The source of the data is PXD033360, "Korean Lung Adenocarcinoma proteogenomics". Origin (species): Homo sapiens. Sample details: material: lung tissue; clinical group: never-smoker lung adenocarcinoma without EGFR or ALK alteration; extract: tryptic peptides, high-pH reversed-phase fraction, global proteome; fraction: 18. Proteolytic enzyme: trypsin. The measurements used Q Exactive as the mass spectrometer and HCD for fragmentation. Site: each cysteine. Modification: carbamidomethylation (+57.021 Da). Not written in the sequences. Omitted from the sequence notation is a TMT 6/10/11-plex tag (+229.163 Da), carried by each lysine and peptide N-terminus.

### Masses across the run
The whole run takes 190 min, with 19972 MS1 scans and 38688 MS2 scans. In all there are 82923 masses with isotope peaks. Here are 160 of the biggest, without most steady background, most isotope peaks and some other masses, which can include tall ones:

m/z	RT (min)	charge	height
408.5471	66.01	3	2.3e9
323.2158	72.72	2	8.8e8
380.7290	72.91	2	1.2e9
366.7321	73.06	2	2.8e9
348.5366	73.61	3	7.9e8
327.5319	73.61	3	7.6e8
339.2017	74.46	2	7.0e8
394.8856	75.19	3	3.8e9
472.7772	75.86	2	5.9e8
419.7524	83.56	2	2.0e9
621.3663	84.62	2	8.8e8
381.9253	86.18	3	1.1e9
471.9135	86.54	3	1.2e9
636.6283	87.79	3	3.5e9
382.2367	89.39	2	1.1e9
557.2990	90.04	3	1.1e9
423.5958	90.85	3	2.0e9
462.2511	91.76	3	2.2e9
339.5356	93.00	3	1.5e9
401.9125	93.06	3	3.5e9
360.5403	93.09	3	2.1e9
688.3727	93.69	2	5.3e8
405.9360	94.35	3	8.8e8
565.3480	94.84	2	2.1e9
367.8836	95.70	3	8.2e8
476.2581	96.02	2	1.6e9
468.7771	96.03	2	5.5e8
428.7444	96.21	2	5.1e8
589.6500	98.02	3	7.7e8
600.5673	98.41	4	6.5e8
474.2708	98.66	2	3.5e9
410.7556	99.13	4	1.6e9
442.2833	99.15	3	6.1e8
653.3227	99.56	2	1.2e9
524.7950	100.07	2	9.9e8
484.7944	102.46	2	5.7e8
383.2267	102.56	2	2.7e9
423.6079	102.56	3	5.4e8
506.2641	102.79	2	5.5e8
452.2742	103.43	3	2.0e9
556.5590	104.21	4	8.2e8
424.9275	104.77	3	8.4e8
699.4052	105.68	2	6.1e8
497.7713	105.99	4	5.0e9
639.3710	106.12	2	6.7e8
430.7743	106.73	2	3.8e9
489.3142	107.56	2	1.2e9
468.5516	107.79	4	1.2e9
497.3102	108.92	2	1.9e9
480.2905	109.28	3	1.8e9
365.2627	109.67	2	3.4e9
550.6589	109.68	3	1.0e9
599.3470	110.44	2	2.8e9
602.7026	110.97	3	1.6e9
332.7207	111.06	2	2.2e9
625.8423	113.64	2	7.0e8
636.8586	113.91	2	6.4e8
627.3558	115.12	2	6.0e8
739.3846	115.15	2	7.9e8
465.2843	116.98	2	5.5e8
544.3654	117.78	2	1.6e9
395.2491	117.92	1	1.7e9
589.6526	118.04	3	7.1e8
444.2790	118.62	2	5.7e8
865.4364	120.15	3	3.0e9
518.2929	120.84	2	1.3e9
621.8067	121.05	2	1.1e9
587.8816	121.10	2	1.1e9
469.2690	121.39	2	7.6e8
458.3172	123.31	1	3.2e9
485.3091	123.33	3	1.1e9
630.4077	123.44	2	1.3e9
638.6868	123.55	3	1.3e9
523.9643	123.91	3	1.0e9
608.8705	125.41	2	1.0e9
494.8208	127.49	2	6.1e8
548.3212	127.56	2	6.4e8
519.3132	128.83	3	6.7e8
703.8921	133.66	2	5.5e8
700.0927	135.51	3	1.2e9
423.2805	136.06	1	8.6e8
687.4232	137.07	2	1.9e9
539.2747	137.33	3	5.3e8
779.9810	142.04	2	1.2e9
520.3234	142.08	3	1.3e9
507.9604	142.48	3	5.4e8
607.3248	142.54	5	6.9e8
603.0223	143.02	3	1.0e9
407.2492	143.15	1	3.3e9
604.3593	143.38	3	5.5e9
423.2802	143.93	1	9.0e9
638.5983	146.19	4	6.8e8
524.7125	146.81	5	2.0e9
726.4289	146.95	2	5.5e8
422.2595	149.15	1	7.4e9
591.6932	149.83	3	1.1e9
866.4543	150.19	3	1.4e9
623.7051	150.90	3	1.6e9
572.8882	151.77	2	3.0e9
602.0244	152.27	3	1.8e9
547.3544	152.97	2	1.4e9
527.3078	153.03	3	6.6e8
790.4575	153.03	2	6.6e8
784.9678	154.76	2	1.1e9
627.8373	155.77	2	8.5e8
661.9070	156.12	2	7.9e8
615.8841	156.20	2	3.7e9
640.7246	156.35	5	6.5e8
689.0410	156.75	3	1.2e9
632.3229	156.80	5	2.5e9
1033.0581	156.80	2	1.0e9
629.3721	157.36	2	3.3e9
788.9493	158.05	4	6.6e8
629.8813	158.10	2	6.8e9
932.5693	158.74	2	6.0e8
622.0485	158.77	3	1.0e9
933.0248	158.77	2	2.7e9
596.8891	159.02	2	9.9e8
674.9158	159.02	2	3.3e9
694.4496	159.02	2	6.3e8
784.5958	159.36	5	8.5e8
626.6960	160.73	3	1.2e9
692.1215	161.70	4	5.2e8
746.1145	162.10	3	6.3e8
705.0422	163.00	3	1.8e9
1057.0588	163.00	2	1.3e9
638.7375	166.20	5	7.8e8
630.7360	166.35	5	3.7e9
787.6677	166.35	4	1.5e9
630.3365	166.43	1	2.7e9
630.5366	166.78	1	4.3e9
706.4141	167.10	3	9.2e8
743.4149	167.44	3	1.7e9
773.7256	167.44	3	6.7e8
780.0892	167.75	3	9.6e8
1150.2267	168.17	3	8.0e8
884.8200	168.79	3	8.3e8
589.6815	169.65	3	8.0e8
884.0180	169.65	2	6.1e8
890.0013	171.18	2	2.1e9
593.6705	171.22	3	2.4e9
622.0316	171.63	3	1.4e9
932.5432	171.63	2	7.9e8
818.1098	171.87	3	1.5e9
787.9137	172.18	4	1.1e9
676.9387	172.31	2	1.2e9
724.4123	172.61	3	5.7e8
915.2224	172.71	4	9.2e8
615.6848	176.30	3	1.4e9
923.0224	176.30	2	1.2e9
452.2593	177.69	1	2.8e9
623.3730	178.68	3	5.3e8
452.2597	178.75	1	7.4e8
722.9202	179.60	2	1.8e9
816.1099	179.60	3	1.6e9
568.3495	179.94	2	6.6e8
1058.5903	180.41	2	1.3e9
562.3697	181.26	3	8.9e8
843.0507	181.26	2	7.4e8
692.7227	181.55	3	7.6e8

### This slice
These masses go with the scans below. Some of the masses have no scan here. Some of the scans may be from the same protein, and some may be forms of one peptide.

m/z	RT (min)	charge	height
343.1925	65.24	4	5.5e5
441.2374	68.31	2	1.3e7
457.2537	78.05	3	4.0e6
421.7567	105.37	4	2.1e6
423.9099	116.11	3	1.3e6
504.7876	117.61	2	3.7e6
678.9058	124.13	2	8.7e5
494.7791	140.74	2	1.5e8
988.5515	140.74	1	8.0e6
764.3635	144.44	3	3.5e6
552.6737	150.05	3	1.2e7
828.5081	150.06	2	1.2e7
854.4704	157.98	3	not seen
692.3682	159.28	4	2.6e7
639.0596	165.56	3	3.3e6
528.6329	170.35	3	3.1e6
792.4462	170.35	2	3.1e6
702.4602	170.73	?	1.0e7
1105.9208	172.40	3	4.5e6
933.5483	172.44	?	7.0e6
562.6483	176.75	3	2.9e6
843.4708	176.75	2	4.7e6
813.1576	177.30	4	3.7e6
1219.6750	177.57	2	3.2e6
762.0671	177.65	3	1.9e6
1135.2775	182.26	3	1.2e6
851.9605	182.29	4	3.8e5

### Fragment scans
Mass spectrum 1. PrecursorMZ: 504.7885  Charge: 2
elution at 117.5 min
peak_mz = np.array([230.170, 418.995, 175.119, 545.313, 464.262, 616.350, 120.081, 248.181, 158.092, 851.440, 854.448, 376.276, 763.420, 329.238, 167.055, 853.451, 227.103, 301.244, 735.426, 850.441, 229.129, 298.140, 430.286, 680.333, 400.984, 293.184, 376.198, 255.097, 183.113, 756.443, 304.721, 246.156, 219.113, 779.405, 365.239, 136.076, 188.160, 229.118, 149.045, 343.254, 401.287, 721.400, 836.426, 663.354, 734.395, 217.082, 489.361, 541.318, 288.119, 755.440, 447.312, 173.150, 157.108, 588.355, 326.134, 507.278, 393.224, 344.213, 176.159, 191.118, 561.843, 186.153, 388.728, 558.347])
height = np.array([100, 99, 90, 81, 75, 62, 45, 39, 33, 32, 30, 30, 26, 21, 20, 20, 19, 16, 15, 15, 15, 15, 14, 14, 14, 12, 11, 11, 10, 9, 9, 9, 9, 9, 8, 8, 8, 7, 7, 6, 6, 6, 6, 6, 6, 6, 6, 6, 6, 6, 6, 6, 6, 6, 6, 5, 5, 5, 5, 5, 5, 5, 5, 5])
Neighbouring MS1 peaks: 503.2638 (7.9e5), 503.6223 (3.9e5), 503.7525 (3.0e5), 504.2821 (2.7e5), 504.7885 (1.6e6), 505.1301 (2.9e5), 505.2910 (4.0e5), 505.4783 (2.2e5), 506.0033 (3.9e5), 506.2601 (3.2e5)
Candidate peptides:
1. VTDAFAR 0.99
Protein: Aftiphilin (AFTPH, Q6ULP2)
Fragment assignments: 120.081 is imm(F), 157.108 is y1-H2O, 158.092 is y1-NH3, 175.119 is y1, 191.118 is int. AF-CO, 217.082 is int. TD, 219.113 is int. AF, 229.129 is y2-NH3, 230.170 is intact tag, 246.156 is y2, 288.119 is int. TDA, 301.244 is a1, 329.238 is b1, 376.198 is y3-NH3, 393.224 is y3, 430.286 is b2, 464.262 is y4, 545.313 is b3, 588.355 is a4, 616.350 is b4, 680.333 is y6, 735.426 is a5, 763.420 is b5

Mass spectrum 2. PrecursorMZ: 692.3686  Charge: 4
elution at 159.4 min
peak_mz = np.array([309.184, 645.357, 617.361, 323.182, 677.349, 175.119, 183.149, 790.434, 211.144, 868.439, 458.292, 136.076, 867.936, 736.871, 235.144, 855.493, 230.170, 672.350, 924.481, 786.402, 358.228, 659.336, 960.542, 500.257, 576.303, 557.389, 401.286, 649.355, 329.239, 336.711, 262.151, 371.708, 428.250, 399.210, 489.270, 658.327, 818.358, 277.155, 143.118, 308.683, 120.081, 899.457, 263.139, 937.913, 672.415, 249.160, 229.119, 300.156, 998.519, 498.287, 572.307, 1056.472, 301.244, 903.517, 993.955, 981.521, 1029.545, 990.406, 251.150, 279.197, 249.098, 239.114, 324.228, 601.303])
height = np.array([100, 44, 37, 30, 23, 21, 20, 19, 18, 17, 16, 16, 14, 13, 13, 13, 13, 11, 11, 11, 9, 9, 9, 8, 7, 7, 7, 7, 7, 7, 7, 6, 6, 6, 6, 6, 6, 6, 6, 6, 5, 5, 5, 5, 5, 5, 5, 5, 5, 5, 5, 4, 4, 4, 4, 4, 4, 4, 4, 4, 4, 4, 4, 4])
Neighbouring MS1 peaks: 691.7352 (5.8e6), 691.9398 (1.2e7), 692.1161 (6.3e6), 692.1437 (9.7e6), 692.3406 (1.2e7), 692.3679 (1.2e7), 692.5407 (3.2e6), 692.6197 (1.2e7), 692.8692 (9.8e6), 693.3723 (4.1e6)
Candidate peptides:
1. QM[Oxidation]GFPLIYVEAEQVEDDRLLR 0.90
Protein: Puromycin-sensitive aminopeptidase (NPEPPS, P55786)
Fragment assignments: 120.081 is imm(F), 136.076 is imm(Y), 175.119 is y1, 230.170 is intact tag, 279.197 is y4++, 300.156 is int. VEA, 324.228 is int. PLI, 336.711 is y5++, 358.228 is b1, 401.286 is y3, 498.287 is b3-CH4SO, 557.389 is y4, 572.307 is y9++, 645.357 is b4-CH4SO, 672.350 is y11++, 672.415 is y5, 736.871 is y12++, 786.402 is y13++, 855.493 is b6-CH4SO, 867.936 is y14++, 868.439 is y14++ 13C, 899.457 is y7-NH3, 924.481 is y15++, 998.519 is y8-NH3, 1029.545 is y17++

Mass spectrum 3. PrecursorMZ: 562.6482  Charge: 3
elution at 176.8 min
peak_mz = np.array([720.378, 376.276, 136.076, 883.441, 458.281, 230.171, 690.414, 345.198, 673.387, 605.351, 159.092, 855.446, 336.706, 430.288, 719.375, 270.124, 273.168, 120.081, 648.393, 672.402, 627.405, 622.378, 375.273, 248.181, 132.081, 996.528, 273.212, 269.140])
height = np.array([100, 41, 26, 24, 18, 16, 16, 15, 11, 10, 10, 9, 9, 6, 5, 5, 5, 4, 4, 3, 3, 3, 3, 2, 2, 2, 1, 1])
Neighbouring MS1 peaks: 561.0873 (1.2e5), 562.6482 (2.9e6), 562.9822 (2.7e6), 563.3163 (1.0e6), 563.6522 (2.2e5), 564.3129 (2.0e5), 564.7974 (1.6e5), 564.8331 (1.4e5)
Candidate peptides:
1. DIFDYIQWK 0.99
Protein: DNA polymerase beta (POLB, P06746)
Fragment assignments: 120.081 is imm(F), 136.076 is imm(Y), 159.092 is imm(W), 230.171 is intact tag, 273.168 is y2-NH3++, 345.198 is b1, 376.276 is y1, 430.288 is a2, 458.281 is b2, 605.351 is b3, 672.402 is y3-H2O, 673.387 is y3-NH3, 690.414 is y3, 720.378 is b4, 855.446 is a5, 883.441 is b5, 996.528 is b6

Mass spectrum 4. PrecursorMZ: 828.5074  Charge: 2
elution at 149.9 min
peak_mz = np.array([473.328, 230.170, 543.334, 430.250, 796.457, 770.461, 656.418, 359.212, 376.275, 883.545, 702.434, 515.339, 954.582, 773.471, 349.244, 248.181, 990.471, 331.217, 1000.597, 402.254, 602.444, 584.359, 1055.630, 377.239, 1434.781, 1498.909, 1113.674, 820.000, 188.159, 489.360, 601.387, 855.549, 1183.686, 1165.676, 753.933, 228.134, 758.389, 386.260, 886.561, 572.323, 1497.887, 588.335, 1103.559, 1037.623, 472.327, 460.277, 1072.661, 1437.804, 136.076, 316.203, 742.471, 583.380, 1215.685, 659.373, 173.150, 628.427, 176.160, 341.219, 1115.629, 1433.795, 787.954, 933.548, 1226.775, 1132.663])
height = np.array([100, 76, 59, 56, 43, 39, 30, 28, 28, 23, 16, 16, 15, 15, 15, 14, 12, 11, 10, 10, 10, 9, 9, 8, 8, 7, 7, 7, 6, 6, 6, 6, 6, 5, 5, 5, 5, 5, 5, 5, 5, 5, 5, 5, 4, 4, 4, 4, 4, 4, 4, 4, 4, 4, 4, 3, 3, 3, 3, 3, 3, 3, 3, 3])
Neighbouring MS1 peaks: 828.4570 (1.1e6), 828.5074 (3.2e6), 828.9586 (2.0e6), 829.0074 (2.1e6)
Candidate peptides:
1. EAIINLATQPK 0.99
Protein: Integrin beta-4 (ITGB4, P16144)
Fragment assignments: 228.134 is int. IN, 230.170 is intact tag, 331.217 is a1, 341.219 is int. IIN, 359.212 is b1, 376.275 is y1, 402.254 is a2, 430.250 is b2, 473.328 is y2, 515.339 is a3, 543.334 is b3, 583.380 is y3-H2O, 584.359 is y3-NH3, 601.387 is y3, 628.427 is a4, 656.418 is b4, 702.434 is y4, 770.461 is b5, 773.471 is y5, 820.000 is parent-NH3++, 855.549 is a6, 883.545 is b6, 886.561 is y6, 954.582 is b7, 1000.597 is y7, 1037.623 is b8-H2O, 1055.630 is b8, 1113.674 is y8, 1165.676 is b9-H2O, 1183.686 is b9, 1226.775 is y9

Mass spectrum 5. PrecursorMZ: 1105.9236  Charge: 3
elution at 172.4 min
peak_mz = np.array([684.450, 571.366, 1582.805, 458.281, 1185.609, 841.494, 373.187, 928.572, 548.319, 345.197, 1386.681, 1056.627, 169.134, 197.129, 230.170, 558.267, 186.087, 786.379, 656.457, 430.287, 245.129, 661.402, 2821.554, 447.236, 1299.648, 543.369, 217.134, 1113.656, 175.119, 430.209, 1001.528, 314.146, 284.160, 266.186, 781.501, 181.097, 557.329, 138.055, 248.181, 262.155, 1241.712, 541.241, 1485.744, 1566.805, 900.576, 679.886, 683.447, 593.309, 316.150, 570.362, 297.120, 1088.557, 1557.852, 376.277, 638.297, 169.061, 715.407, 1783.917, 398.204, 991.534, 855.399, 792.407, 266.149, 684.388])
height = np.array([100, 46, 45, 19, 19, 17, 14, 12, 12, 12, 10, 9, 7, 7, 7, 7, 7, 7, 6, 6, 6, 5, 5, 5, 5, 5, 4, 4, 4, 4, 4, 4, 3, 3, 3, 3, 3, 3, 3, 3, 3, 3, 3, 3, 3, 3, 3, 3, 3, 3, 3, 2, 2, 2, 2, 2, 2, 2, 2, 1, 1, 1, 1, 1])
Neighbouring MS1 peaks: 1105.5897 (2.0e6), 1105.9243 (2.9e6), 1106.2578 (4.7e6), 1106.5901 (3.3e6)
Candidate peptides:
1. DILLPFQGQLDSIPVSNPSCPM[Oxidation]IPLYR 0.90
Protein: Carboxypeptidase M (CPM, P14384)
Fragment assignments: 169.134 is int. PV-CO, 175.119 is y1, 186.087 is int. QG, 197.129 is int. PV, 217.134 is int. PF-CO, 230.170 is intact tag, 245.129 is int. PF, 266.149 is y4-NH3++, 284.160 is int. PVS, 314.146 is int. QGQ, 316.150 is int. LDS, 345.197 is b1, 373.187 is int. PFQ, 398.204 is int. PVSN, 430.209 is int. PFQG, 430.287 is a2, 458.281 is b2, 543.369 is a3, 548.319 is y4, 558.267 is int. PFQGQ, 571.366 is b3, 656.457 is a4, 661.402 is y5, 684.450 is b4, 781.501 is b5, 841.494 is y7-CH4SO, 900.576 is a6, 928.572 is b6, 1001.528 is y8-CH4SO, 1056.627 is b7, 1088.557 is y9-CH4SO, 1113.656 is b8, 1185.609 is y10-CH4SO, 1241.712 is b9, 1299.648 is y11-CH4SO, 1386.681 is y12-CH4SO, 1485.744 is y13-CH4SO, 1582.805 is y14-CH4SO

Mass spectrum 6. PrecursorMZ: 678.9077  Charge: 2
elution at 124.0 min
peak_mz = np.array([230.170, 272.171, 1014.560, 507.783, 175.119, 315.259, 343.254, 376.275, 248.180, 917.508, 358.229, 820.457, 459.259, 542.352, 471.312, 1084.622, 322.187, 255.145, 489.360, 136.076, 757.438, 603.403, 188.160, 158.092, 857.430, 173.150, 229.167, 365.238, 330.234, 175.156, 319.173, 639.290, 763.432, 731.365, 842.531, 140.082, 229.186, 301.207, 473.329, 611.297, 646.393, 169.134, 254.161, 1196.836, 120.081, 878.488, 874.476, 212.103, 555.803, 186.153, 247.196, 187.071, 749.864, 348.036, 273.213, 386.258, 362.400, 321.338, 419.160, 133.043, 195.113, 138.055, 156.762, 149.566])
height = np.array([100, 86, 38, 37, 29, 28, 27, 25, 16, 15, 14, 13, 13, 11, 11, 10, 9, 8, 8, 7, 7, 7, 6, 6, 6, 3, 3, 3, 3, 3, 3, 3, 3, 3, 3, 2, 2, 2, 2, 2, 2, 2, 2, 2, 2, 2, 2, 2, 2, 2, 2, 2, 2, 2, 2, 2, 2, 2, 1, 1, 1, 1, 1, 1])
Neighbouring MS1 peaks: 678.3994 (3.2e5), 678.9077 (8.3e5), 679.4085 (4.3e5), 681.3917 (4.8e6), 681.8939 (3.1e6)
Candidate peptides:
1. IPPGCNLK 0.99
Protein: Mothers against decapentaplegic homolog 3 (SMAD3, P84022) (or a close relative)
Fragment assignments: 133.043 is imm(C(cam)), 230.170 is intact tag, 315.259 is a1, 343.254 is b1, 376.275 is y1, 459.259 is y6++, 489.360 is y2, 507.783 is y7++, 603.403 is y3, 639.290 is int. PPGCNL, 763.432 is y4, 820.457 is y5, 917.508 is y6, 1014.560 is y7

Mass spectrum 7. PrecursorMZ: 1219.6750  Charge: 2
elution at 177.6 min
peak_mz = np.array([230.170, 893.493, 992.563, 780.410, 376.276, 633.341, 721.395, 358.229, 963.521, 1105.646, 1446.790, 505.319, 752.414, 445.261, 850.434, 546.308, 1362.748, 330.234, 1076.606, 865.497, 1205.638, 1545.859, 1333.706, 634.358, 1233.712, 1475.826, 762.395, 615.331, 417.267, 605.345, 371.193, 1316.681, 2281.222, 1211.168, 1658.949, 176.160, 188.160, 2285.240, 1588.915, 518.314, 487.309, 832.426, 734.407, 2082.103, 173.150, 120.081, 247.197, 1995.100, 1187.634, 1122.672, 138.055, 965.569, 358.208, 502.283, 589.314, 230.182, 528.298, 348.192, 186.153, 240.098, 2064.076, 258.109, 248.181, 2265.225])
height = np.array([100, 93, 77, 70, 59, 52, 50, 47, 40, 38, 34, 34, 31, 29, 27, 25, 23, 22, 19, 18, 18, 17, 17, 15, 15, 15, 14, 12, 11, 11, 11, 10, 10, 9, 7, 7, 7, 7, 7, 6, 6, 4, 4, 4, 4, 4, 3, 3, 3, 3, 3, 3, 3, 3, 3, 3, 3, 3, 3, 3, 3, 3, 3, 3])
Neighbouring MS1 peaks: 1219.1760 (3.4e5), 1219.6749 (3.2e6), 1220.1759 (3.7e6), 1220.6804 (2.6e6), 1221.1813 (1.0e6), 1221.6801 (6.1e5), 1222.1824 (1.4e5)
Candidate peptides:
1. QSTSFLVLQEILESEEK 0.99
Protein: PDZ and LIM domain protein 1 (PDLIM1, O00151)
Fragment assignments: 120.081 is imm(F), 230.170 is intact tag, 240.098 is int. QE-H2O, 258.109 is int. QE, 330.234 is a1, 348.192 is int. SFL, 358.229 is b1, 371.193 is int. LQE, 376.276 is y1, 417.267 is a2, 445.261 is b2, 487.309 is y2-H2O, 505.319 is y2, 518.314 is a3, 528.298 is b3-H2O, 546.308 is b3, 605.345 is a4, 615.331 is b4-H2O, 633.341 is b4, 634.358 is y3, 721.395 is y4, 752.414 is a5, 762.395 is b5-H2O, 780.410 is b5, 832.426 is y5-H2O, 850.434 is y5, 865.497 is a6, 893.493 is b6, 963.521 is y6, 992.563 is b7, 1076.606 is y7, 1105.646 is b8, 1187.634 is y8-H2O, 1205.638 is y8, 1211.168 is parent-NH3++, 1233.712 is b9, 1316.681 is y9-NH3, 1333.706 is y9, 1362.748 is b10, 1446.790 is y10, 1475.826 is b11, 1545.859 is y11, 1588.915 is b12, 1658.949 is y12

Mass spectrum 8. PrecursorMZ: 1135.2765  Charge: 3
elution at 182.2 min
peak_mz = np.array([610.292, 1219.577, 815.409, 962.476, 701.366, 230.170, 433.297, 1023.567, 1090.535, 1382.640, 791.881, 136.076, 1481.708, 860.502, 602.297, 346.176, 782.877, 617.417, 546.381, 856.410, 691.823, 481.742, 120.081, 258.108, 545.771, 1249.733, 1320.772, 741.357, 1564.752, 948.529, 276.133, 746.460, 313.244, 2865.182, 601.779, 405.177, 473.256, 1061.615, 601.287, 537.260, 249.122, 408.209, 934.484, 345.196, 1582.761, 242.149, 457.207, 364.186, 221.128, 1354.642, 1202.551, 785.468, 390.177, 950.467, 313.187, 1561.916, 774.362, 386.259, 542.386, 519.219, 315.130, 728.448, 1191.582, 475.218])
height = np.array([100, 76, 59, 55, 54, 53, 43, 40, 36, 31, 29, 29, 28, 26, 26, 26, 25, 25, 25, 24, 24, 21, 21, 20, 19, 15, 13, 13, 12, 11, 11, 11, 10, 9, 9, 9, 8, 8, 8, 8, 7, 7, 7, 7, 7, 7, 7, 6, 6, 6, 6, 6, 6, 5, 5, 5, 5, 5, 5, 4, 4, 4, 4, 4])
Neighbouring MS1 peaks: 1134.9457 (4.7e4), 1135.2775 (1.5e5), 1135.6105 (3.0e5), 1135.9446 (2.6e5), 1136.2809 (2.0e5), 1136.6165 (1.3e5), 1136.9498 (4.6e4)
Candidate peptides:
1. DQEVNFQEYVTFLGALALIYNEALKG 0.99
Protein: Protein S100-A6 (S100A6, P06703)
Fragment assignments: 120.081 is imm(F), 136.076 is imm(Y), 221.128 is int. TF-CO, 230.170 is intact tag, 242.149 is int. LGA, 249.122 is int. TF, 258.108 is int. QE, 276.133 is int. FQ, 313.187 is int. GALA, 315.130 is int. NEA, 345.196 is b1, 346.176 is int. YVT-H2O, 364.186 is int. YVT, 390.177 is int. NFQ, 405.177 is int. FQE, 433.297 is y2, 473.256 is b2, 519.219 is int. NFQE, 542.386 is int. ALK, 546.381 is y3, 602.297 is b3, 617.417 is y4, 701.366 is b4, 728.448 is y5-H2O, 746.460 is y5, 815.409 is b5, 860.502 is y6, 934.484 is a6, 962.476 is b6, 1023.567 is y7, 1090.535 is b7, 1191.582 is a8, 1202.551 is b8-NH3, 1219.577 is b8, 1249.733 is y9, 1320.772 is y10, 1354.642 is a9, 1382.640 is b9, 1481.708 is b10, 1561.916 is y13, 1564.752 is b11-H2O, 1582.761 is b11

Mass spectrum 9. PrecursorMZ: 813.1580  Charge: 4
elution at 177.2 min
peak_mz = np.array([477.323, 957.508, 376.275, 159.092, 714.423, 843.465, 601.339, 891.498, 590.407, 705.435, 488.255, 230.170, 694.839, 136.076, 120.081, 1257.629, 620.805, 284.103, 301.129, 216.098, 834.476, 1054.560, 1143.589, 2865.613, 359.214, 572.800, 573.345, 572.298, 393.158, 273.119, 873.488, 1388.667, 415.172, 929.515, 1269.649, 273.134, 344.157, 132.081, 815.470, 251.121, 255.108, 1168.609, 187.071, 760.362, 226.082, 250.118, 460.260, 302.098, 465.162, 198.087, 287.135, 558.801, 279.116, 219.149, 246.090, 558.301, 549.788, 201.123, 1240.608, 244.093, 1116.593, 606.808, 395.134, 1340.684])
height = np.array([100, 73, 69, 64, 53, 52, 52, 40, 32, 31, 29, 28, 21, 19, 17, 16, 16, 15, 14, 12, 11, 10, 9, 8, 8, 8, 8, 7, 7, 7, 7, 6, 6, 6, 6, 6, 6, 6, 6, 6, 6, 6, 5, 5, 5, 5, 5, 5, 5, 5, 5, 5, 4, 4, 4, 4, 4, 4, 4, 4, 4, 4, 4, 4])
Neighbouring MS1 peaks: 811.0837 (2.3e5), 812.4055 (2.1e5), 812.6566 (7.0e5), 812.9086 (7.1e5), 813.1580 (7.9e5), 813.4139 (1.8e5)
Candidate peptides:
1. EEILENWNMFVGSQATNYGEDLTK isolated at M+3 0.98
Protein: Reticulocalbin-1 (RCN1, Q15293)
Fragment assignments: 120.081 is imm(F), 136.076 is imm(Y), 159.092 is imm(W), 187.071 is int. GE, 198.087 is int. SQ-H2O, 216.098 is int. SQ, 226.082 is int. EN-H2O, 230.170 is intact tag, 244.093 is int. EN, 246.090 is int. NM, 251.121 is int. MF-CO, 255.108 is int. GSQ-H2O, 273.119 is int. GSQ, 273.134 is int. NW-CO, 279.116 is int. MF, 287.135 is int. SQA, 301.129 is int. NW, 302.098 is int. GED, 344.157 is int. GSQA, 359.214 is b1, 376.275 is y1, 393.158 is int. NMF, 415.172 is int. NWN, 460.260 is a2, 465.162 is int. YGED, 477.323 is y2, 488.255 is b2, 573.345 is a3, 590.407 is y3, 601.339 is b3, 705.435 is y4, 714.423 is b4, 815.470 is a5, 834.476 is y5, 843.465 is b5, 873.488 is y6-H2O, 891.498 is y6, 929.515 is a6, 957.508 is b6, 1054.560 is y7, 1143.589 is b7, 1168.609 is y8, 1240.608 is b8-NH3, 1257.629 is b8, 1269.649 is y9, 1340.684 is y10, 1388.667 is b9

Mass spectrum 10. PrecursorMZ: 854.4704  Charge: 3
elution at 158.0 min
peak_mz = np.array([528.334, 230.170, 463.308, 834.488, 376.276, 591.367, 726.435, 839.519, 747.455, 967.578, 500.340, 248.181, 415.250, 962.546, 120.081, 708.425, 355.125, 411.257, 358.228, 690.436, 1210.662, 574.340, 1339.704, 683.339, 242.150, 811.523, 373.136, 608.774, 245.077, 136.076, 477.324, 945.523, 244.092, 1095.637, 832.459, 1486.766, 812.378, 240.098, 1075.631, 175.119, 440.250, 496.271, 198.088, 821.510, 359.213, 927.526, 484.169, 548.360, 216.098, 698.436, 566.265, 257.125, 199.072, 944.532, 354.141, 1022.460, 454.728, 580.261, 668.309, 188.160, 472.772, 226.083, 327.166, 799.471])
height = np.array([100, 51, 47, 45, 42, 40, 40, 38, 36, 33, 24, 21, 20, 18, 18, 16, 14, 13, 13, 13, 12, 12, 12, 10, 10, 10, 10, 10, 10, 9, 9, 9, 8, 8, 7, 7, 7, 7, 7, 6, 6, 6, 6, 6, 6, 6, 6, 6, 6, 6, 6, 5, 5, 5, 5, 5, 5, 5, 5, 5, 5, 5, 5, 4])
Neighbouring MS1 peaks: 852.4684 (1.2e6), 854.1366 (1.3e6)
Candidate peptides:
1. QGLPTLQQDEFLQSGVQSK 0.99
Protein: Aftiphilin (AFTPH, Q6ULP2)
Fragment assignments: 120.081 is imm(F), 198.088 is int. QS-H2O, 216.098 is int. QS, 230.170 is intact tag, 242.150 is int. LQ, 244.092 is int. QD, 245.077 is int. DE, 257.125 is int. QQ, 355.125 is int. QDE-H2O, 358.228 is b1, 373.136 is int. QDE, 376.276 is y1, 415.250 is b2, 440.250 is int. PTLQ, 463.308 is y2, 472.772 is y7-H2O++, 500.340 is a3, 528.334 is b3, 574.340 is y3-NH3, 591.367 is y3, 683.339 is int. PTLQQD, 690.436 is y4, 698.436 is a5, 708.425 is b5-H2O, 726.435 is b5, 747.455 is y5, 811.523 is a6, 821.510 is b6-H2O, 834.488 is y6, 839.519 is b6, 944.532 is y7-H2O, 945.523 is y7-NH3, 962.546 is y7, 967.578 is b7, 1075.631 is y8, 1095.637 is b8, 1210.662 is b9, 1339.704 is b10, 1486.766 is b11

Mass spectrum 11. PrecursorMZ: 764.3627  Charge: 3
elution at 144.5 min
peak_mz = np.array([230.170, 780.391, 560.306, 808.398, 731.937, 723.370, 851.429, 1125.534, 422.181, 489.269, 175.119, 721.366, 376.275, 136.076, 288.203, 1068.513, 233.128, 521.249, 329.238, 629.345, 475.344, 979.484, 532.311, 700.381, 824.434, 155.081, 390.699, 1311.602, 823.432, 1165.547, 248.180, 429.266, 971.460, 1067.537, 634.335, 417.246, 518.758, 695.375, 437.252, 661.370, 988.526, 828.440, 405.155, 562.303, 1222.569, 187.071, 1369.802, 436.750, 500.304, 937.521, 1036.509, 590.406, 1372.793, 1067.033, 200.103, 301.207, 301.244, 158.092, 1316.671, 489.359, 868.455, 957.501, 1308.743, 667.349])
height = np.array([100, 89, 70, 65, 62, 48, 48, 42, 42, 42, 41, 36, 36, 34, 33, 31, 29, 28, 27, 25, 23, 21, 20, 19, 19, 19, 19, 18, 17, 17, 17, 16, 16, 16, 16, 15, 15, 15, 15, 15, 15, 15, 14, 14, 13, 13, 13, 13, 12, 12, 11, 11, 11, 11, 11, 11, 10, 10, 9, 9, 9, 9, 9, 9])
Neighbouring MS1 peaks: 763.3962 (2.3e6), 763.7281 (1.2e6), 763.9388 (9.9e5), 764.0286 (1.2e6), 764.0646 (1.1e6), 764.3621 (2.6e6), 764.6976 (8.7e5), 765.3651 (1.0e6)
Candidate peptides:
1. VCAYGAQGEGPYSSLVSCR isolated at M+1 0.99
Protein: Integrin beta-4 (ITGB4, P16144)
Fragment assignments: 136.076 is imm(Y), 155.081 is int. GP, 158.092 is y1-NH3, 175.119 is y1, 187.071 is int. GE, 200.103 is int. AQ, 230.170 is intact tag, 301.244 is a1, 329.238 is b1, 405.155 is y3-NH3, 422.181 is y3, 489.269 is b2, 521.249 is y4, 532.311 is a3, 560.306 is b3, 634.335 is y5, 695.375 is a4, 721.366 is y6, 723.370 is b4, 780.391 is b5, 808.398 is y7, 823.432 is a6, 824.434 is a6 13C, 851.429 is b6, 971.460 is y8, 979.484 is b7, 1036.509 is b8, 1068.513 is y9, 1125.534 is y10, 1165.547 is b9, 1222.569 is b10, 1311.602 is y12

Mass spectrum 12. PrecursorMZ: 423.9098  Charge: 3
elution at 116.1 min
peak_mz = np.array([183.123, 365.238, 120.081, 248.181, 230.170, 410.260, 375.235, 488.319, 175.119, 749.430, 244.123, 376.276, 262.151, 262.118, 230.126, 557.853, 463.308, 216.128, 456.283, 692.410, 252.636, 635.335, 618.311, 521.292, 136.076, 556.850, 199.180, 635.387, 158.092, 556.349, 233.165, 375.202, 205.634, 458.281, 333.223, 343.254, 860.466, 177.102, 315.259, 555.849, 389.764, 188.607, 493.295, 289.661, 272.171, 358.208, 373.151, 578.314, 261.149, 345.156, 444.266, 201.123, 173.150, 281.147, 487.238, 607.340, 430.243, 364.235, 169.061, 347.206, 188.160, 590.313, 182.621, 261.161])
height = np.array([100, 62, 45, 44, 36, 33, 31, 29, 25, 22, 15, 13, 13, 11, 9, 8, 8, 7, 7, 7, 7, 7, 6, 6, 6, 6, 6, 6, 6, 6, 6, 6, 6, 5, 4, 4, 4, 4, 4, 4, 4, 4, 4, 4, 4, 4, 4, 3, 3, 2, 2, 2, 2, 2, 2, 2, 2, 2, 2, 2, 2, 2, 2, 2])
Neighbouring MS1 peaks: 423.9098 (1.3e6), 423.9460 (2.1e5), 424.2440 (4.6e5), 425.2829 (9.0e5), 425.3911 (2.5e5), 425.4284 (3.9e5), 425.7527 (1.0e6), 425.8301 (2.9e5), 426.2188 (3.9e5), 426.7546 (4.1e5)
Candidate peptides:
1. YQGGFLISR 0.99
Protein: Puromycin-sensitive aminopeptidase (NPEPPS, P55786)
Fragment assignments: 120.081 is imm(F), 136.076 is imm(Y), 158.092 is y1-NH3, 175.119 is y1, 201.123 is int. IS, 230.170 is intact tag, 233.165 is int. FL-CO, 261.161 is int. FL, 262.118 is int. GGF, 262.151 is y2, 358.208 is y3-NH3, 365.238 is a1, 375.202 is int. GGFL, 375.235 is y3, 430.243 is y8-H2O++, 488.319 is y4, 493.295 is a2, 521.292 is b2, 578.314 is b3, 607.340 is a4, 618.311 is b4-NH3, 635.335 is b4, 635.387 is y5, 692.410 is y6, 749.430 is y7, 860.466 is y8-NH3

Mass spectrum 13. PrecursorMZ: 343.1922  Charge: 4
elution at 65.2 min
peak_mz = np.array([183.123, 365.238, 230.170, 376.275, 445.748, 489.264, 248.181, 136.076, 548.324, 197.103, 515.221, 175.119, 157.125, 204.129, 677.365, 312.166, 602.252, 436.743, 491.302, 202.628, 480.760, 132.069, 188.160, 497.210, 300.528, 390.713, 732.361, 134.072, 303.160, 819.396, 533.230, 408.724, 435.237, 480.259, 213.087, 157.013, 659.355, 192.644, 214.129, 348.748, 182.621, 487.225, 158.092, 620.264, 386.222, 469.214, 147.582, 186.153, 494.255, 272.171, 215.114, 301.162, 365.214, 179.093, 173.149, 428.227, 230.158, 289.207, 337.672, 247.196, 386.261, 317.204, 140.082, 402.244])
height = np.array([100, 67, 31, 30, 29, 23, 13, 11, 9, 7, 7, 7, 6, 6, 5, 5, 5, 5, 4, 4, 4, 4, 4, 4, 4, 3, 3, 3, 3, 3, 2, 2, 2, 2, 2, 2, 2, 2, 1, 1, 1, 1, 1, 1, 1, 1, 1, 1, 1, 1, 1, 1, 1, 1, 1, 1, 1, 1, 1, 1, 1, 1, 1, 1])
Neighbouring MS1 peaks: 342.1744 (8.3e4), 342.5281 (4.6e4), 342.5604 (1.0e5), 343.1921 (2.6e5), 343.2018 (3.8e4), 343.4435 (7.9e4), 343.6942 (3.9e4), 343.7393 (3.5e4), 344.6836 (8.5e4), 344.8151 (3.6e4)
Candidate peptides:
1. YSGREGDK 0.99
Protein: Protein S100-A6 (S100A6, P06703) (or a close relative)
Fragment assignments: 136.076 is imm(Y), 214.129 is int. GR, 230.170 is intact tag, 301.162 is int. SGR, 365.238 is a1, 376.275 is y1, 408.724 is y5-NH3++, 436.743 is y6-H2O++, 445.748 is y6++, 489.264 is y7++, 491.302 is y2, 548.324 is y3, 659.355 is y4-H2O, 677.365 is y4

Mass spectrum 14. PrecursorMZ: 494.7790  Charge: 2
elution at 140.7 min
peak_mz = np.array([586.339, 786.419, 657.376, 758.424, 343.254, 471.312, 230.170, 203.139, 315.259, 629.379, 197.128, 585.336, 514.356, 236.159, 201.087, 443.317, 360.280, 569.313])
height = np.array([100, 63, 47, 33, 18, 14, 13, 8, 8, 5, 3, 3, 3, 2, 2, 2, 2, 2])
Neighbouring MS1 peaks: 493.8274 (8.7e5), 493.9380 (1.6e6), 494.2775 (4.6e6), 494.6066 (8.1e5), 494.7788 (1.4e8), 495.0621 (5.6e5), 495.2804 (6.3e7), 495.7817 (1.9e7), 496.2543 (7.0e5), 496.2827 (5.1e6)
Candidate peptides:
1. LQDAEIA 0.95
Protein: Protein S100-A6 (S100A6, P06703) (or a close relative)
Fragment assignments: 201.087 is int. AE, 203.139 is y2, 230.170 is intact tag, 315.259 is a1, 343.254 is b1, 443.317 is a2, 471.312 is b2, 569.313 is b3-NH3, 586.339 is b3, 629.379 is a4, 657.376 is b4, 758.424 is a5, 786.419 is b5

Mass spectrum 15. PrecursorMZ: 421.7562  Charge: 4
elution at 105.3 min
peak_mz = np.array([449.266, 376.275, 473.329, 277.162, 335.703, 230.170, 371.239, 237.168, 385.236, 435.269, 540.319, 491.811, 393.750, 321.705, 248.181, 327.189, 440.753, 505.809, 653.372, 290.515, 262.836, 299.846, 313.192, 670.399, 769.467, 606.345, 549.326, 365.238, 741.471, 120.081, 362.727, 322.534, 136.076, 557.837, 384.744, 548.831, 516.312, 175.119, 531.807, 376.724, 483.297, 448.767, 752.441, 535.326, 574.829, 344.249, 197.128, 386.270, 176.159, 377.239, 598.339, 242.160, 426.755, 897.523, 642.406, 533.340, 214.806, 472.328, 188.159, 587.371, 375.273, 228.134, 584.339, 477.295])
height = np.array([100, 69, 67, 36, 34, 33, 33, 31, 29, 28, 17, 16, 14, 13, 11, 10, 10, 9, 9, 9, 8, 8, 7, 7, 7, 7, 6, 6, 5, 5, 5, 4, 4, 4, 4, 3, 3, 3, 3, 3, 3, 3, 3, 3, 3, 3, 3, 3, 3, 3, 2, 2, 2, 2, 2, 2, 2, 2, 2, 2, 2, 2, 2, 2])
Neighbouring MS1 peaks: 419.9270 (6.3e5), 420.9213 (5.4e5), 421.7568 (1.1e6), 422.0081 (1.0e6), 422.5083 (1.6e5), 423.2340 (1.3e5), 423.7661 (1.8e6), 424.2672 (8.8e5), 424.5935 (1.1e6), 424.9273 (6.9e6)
Candidate peptides:
1. RFHVQLSNPK 0.99
Protein: Integrin beta-4 (ITGB4, P16144)
Fragment assignments: 120.081 is imm(F), 228.134 is int. VQ, 230.170 is intact tag, 237.168 is y2++, 299.846 is b5+++, 327.189 is b3-NH3++, 335.703 is b3++, 376.275 is y1, 376.724 is b4-NH3++, 385.236 is b4++, 386.270 is b1, 440.753 is b5-NH3++, 449.266 is b5++, 473.329 is y2, 505.809 is b6++, 516.312 is b2-NH3, 533.340 is b2, 540.319 is b7-H2O++, 549.326 is b7++, 587.371 is y3, 606.345 is b8++, 642.406 is a3, 653.372 is b3-NH3, 670.399 is b3, 741.471 is a4, 752.441 is b4-NH3, 769.467 is b4, 897.523 is b5

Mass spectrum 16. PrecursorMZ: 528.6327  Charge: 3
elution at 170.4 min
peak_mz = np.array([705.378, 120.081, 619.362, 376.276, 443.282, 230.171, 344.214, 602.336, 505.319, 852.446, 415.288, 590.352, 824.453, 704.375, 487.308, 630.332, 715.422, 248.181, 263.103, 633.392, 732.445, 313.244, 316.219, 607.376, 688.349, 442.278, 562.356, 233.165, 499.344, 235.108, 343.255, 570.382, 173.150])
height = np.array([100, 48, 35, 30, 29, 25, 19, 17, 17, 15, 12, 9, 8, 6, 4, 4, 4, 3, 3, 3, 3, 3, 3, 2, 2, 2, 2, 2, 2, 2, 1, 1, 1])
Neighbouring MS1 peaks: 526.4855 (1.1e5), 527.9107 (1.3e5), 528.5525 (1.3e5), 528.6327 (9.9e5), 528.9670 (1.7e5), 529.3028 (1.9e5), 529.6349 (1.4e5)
Candidate peptides:
1. NVFDFLNEK 0.99
Protein: Zinc finger CCCH-type with G patch domain-containing protein (ZGPAT, Q8N5A5)
Fragment assignments: 120.081 is imm(F), 230.171 is intact tag, 235.108 is int. FD-CO, 263.103 is int. FD, 316.219 is a1, 344.214 is b1, 376.276 is y1, 415.288 is a2, 443.282 is b2, 487.308 is y2-H2O, 505.319 is y2, 562.356 is a3, 590.352 is b3, 602.336 is y3-NH3, 619.362 is y3, 688.349 is b4-NH3, 705.378 is b4, 715.422 is y4-NH3, 732.445 is y4, 824.453 is a5, 852.446 is b5

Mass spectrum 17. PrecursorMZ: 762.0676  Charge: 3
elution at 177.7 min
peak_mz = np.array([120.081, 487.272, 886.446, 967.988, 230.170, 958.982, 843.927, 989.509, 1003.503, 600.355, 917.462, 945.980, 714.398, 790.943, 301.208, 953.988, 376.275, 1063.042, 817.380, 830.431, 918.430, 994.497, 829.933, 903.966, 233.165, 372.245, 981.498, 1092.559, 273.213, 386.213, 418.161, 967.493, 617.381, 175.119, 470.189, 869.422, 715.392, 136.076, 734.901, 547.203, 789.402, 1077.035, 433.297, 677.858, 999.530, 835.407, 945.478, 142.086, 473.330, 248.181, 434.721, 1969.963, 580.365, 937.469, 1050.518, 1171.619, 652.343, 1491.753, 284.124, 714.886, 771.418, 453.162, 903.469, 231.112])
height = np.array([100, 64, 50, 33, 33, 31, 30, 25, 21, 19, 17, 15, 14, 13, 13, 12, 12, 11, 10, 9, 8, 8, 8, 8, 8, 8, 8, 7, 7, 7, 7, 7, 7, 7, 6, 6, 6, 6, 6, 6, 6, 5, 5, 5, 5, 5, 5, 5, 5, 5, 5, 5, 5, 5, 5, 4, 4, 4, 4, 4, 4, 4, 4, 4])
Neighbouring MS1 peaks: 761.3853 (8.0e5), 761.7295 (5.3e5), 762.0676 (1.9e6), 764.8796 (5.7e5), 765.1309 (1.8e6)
Candidate peptides:
1. AADLNGDLTATREEFTAFL 0.90
Protein: Reticulocalbin-1 (RCN1, Q15293)
Fragment assignments: 120.081 is imm(F), 230.170 is intact tag, 273.213 is a1, 301.208 is b1, 372.245 is b2, 487.272 is b3, 600.355 is b4, 714.398 is b5, 714.886 is b12++, 715.392 is b12++ 13C, 771.418 is b6, 835.407 is b14-NH3++, 843.927 is b14++, 869.422 is b7-NH3, 886.446 is b7, 917.462 is b15++, 958.982 is b16-H2O++, 967.988 is b16++, 994.497 is y8-H2O, 999.530 is b8, 1003.503 is b17++, 1077.035 is b18++, 1171.619 is b10

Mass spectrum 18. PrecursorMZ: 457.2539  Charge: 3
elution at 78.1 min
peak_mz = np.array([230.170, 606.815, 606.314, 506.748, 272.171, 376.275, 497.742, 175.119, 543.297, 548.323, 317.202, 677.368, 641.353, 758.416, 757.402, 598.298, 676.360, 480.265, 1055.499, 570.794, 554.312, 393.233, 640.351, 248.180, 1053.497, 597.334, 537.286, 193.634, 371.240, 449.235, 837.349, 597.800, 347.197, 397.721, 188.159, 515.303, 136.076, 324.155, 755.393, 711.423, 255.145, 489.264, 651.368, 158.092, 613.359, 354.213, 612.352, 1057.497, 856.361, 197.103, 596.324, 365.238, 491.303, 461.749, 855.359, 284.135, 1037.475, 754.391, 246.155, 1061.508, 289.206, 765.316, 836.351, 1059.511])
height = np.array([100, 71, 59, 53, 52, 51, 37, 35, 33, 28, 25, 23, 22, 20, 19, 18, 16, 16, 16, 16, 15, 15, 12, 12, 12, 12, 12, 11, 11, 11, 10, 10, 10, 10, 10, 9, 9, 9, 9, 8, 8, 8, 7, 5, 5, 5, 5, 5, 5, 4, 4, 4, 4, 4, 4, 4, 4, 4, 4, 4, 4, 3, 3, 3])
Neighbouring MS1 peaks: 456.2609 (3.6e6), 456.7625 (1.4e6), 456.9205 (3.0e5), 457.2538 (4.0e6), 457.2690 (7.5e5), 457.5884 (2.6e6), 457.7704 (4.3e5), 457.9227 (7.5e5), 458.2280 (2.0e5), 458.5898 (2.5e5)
Same neutral mass as scan 13, in a different charge state, but 13 min later. The peaks in common include that scan's y1, y2, y3, y4 and y7++.
Candidate peptides:
1. YSGREGDK 0.99
Protein: Protein S100-A6 (S100A6, P06703) (or a close relative)
Fragment assignments: 136.076 is imm(Y), 230.170 is intact tag, 246.155 is y2++, 347.197 is b4++, 365.238 is a1, 376.275 is y1, 393.233 is b1, 480.265 is b2, 489.264 is y7++, 491.303 is y2, 497.742 is b7++, 537.286 is b3, 548.323 is y3, 676.360 is b4-NH3, 677.368 is y4

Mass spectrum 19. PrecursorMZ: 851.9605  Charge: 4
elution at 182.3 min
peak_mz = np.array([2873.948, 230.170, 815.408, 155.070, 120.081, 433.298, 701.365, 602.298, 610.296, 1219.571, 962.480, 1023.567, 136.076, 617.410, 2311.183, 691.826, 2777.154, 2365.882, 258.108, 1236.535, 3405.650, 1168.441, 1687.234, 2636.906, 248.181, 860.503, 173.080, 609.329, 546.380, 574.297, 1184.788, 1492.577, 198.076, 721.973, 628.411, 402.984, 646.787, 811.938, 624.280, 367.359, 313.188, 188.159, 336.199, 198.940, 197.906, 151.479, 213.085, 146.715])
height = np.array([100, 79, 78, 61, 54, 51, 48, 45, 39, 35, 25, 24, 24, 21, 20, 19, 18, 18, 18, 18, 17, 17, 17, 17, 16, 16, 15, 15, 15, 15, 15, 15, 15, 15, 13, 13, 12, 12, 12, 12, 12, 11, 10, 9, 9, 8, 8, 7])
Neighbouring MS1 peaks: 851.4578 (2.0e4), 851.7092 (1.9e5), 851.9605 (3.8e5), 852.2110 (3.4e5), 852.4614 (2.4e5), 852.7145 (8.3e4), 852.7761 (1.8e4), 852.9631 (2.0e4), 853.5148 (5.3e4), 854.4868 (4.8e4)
Candidate peptides:
1. DQEVNFQEYVTFLGALALIYNEALKG isolated at M+1 0.90
Protein: Protein S100-A6 (S100A6, P06703)
Fragment assignments: 120.081 is imm(F), 136.076 is imm(Y), 230.170 is intact tag, 313.188 is int. GALA, 433.298 is y2, 546.380 is y3, 574.297 is a3, 602.298 is b3, 701.365 is b4, 815.408 is b5, 860.503 is y6, 962.480 is b6, 1023.567 is y7, 1219.571 is b8

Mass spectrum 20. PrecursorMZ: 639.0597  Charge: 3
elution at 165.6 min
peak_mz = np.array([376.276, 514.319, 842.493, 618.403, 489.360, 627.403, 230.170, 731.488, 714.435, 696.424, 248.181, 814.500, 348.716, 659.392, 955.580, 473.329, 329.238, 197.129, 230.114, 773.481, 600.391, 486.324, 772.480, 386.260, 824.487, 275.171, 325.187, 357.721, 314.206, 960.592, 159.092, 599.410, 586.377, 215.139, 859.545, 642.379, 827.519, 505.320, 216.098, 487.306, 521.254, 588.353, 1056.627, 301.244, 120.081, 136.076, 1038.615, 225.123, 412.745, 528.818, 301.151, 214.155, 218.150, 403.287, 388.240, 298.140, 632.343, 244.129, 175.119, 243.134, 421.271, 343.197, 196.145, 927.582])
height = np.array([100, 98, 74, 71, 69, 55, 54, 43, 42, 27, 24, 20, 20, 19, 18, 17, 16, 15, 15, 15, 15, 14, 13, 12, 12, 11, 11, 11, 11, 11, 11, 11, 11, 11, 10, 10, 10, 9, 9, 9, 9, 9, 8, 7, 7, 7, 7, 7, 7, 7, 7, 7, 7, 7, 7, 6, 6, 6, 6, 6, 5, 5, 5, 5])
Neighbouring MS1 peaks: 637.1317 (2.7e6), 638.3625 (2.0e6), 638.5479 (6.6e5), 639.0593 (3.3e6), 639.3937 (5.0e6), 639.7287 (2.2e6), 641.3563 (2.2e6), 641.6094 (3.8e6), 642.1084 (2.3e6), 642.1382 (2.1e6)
Candidate peptides:
1. VGQLSQLTQLELK 0.99
Protein: Volume-regulated anion channel subunit LRRC8D (LRRC8D, Q7L1W4)
Fragment assignments: 197.129 is int. LT-H2O, 215.139 is int. LT, 216.098 is int. SQ, 225.123 is int. LE-H2O, 230.114 is int. TQ, 230.170 is intact tag, 243.134 is int. LE, 301.244 is a1, 325.187 is int. QLT-H2O, 329.238 is b1, 343.197 is int. QLT, 376.276 is y1, 386.260 is b2, 421.271 is y5-H2O++, 486.324 is a3, 489.360 is y2, 514.319 is b3, 599.410 is a4, 600.391 is y3-H2O, 618.403 is y3, 627.403 is b4, 696.424 is b5-H2O, 714.435 is b5, 731.488 is y4, 814.500 is a6, 824.487 is b6-H2O, 842.493 is b6, 859.545 is y5, 927.582 is a7, 955.580 is b7, 960.592 is y6, 1038.615 is b8-H2O, 1056.627 is b8

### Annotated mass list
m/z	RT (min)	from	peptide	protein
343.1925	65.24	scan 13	YSGREGDK	S100A6 (or a close relative)
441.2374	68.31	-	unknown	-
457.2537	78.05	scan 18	YSGREGDK	S100A6 (or a close relative)
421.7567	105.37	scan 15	RFHVQLSNPK	ITGB4
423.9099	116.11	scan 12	YQGGFLISR	NPEPPS
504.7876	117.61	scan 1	VTDAFAR	AFTPH
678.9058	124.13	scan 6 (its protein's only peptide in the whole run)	IPPGCNLK	SMAD3 (or a close relative) (rests on one peptide)
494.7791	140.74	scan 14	LQDAEIA	S100A6 (or a close relative)
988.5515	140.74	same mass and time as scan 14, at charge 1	LQDAEIA	S100A6 (or a close relative)
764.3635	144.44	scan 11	VCAYGAQGEGPYSSLVSCR isolated at M+1	ITGB4
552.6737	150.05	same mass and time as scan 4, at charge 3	EAIINLATQPK	ITGB4
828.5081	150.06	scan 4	EAIINLATQPK	ITGB4
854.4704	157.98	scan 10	QGLPTLQQDEFLQSGVQSK	AFTPH
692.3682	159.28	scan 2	QM[Oxidation]GFPLIYVEAEQVEDDRLLR	NPEPPS
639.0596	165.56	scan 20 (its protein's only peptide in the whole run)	VGQLSQLTQLELK	LRRC8D (rests on one peptide)
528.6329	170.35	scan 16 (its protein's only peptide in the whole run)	NVFDFLNEK	ZGPAT (rests on one peptide)
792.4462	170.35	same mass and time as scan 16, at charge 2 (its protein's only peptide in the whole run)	NVFDFLNEK	ZGPAT (rests on one peptide)
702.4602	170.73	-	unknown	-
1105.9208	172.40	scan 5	DILLPFQGQLDSIPVSNPSCPM[Oxidation]IPLYR	CPM
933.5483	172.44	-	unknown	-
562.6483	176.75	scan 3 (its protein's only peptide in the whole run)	DIFDYIQWK	POLB (rests on one peptide)
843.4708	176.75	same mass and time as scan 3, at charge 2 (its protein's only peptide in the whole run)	DIFDYIQWK	POLB (rests on one peptide)
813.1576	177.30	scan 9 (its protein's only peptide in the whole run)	EEILENWNMFVGSQATNYGEDLTK isolated at M+3	RCN1 (rests on one peptide)
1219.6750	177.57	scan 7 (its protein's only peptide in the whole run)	QSTSFLVLQEILESEEK	PDLIM1 (rests on one peptide)
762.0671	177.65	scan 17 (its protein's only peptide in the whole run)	AADLNGDLTATREEFTAFL	RCN1 (rests on one peptide)
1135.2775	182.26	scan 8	DQEVNFQEYVTFLGALALIYNEALKG	S100A6
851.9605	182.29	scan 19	DQEVNFQEYVTFLGALALIYNEALKG isolated at M+1	S100A6

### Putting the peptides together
- Scans 1 and 10: 2 peptides of Aftiphilin (AFTPH, Q6ULP2). These scans cover residues 315-333 and 869-875 of its 936 residues.
- Scans 2 and 12: 2 peptides of Puromycin-sensitive aminopeptidase (NPEPPS, P55786). These scans cover residues 500-520 and 842-850 of its 919 residues.
- Scans 4, 11 and 15: 3 peptides of Integrin beta-4 (ITGB4, P16144). These scans cover residues 1078-1087, 1196-1214 and 1311-1321 of its 1822 residues.
- Scans 8, 13, 14, 18 and 19: 3 peptides of Protein S100-A6 (S100A6, P06703). These scans cover residues 19-26, 48-54 and 65-90 of its 90 residues. 2 of the peptides could also come from a close relative.
- Scans 9 and 17: 2 peptides of Reticulocalbin-1 (RCN1, Q15293). These scans cover residues 177-195 and 303-326 of its 331 residues.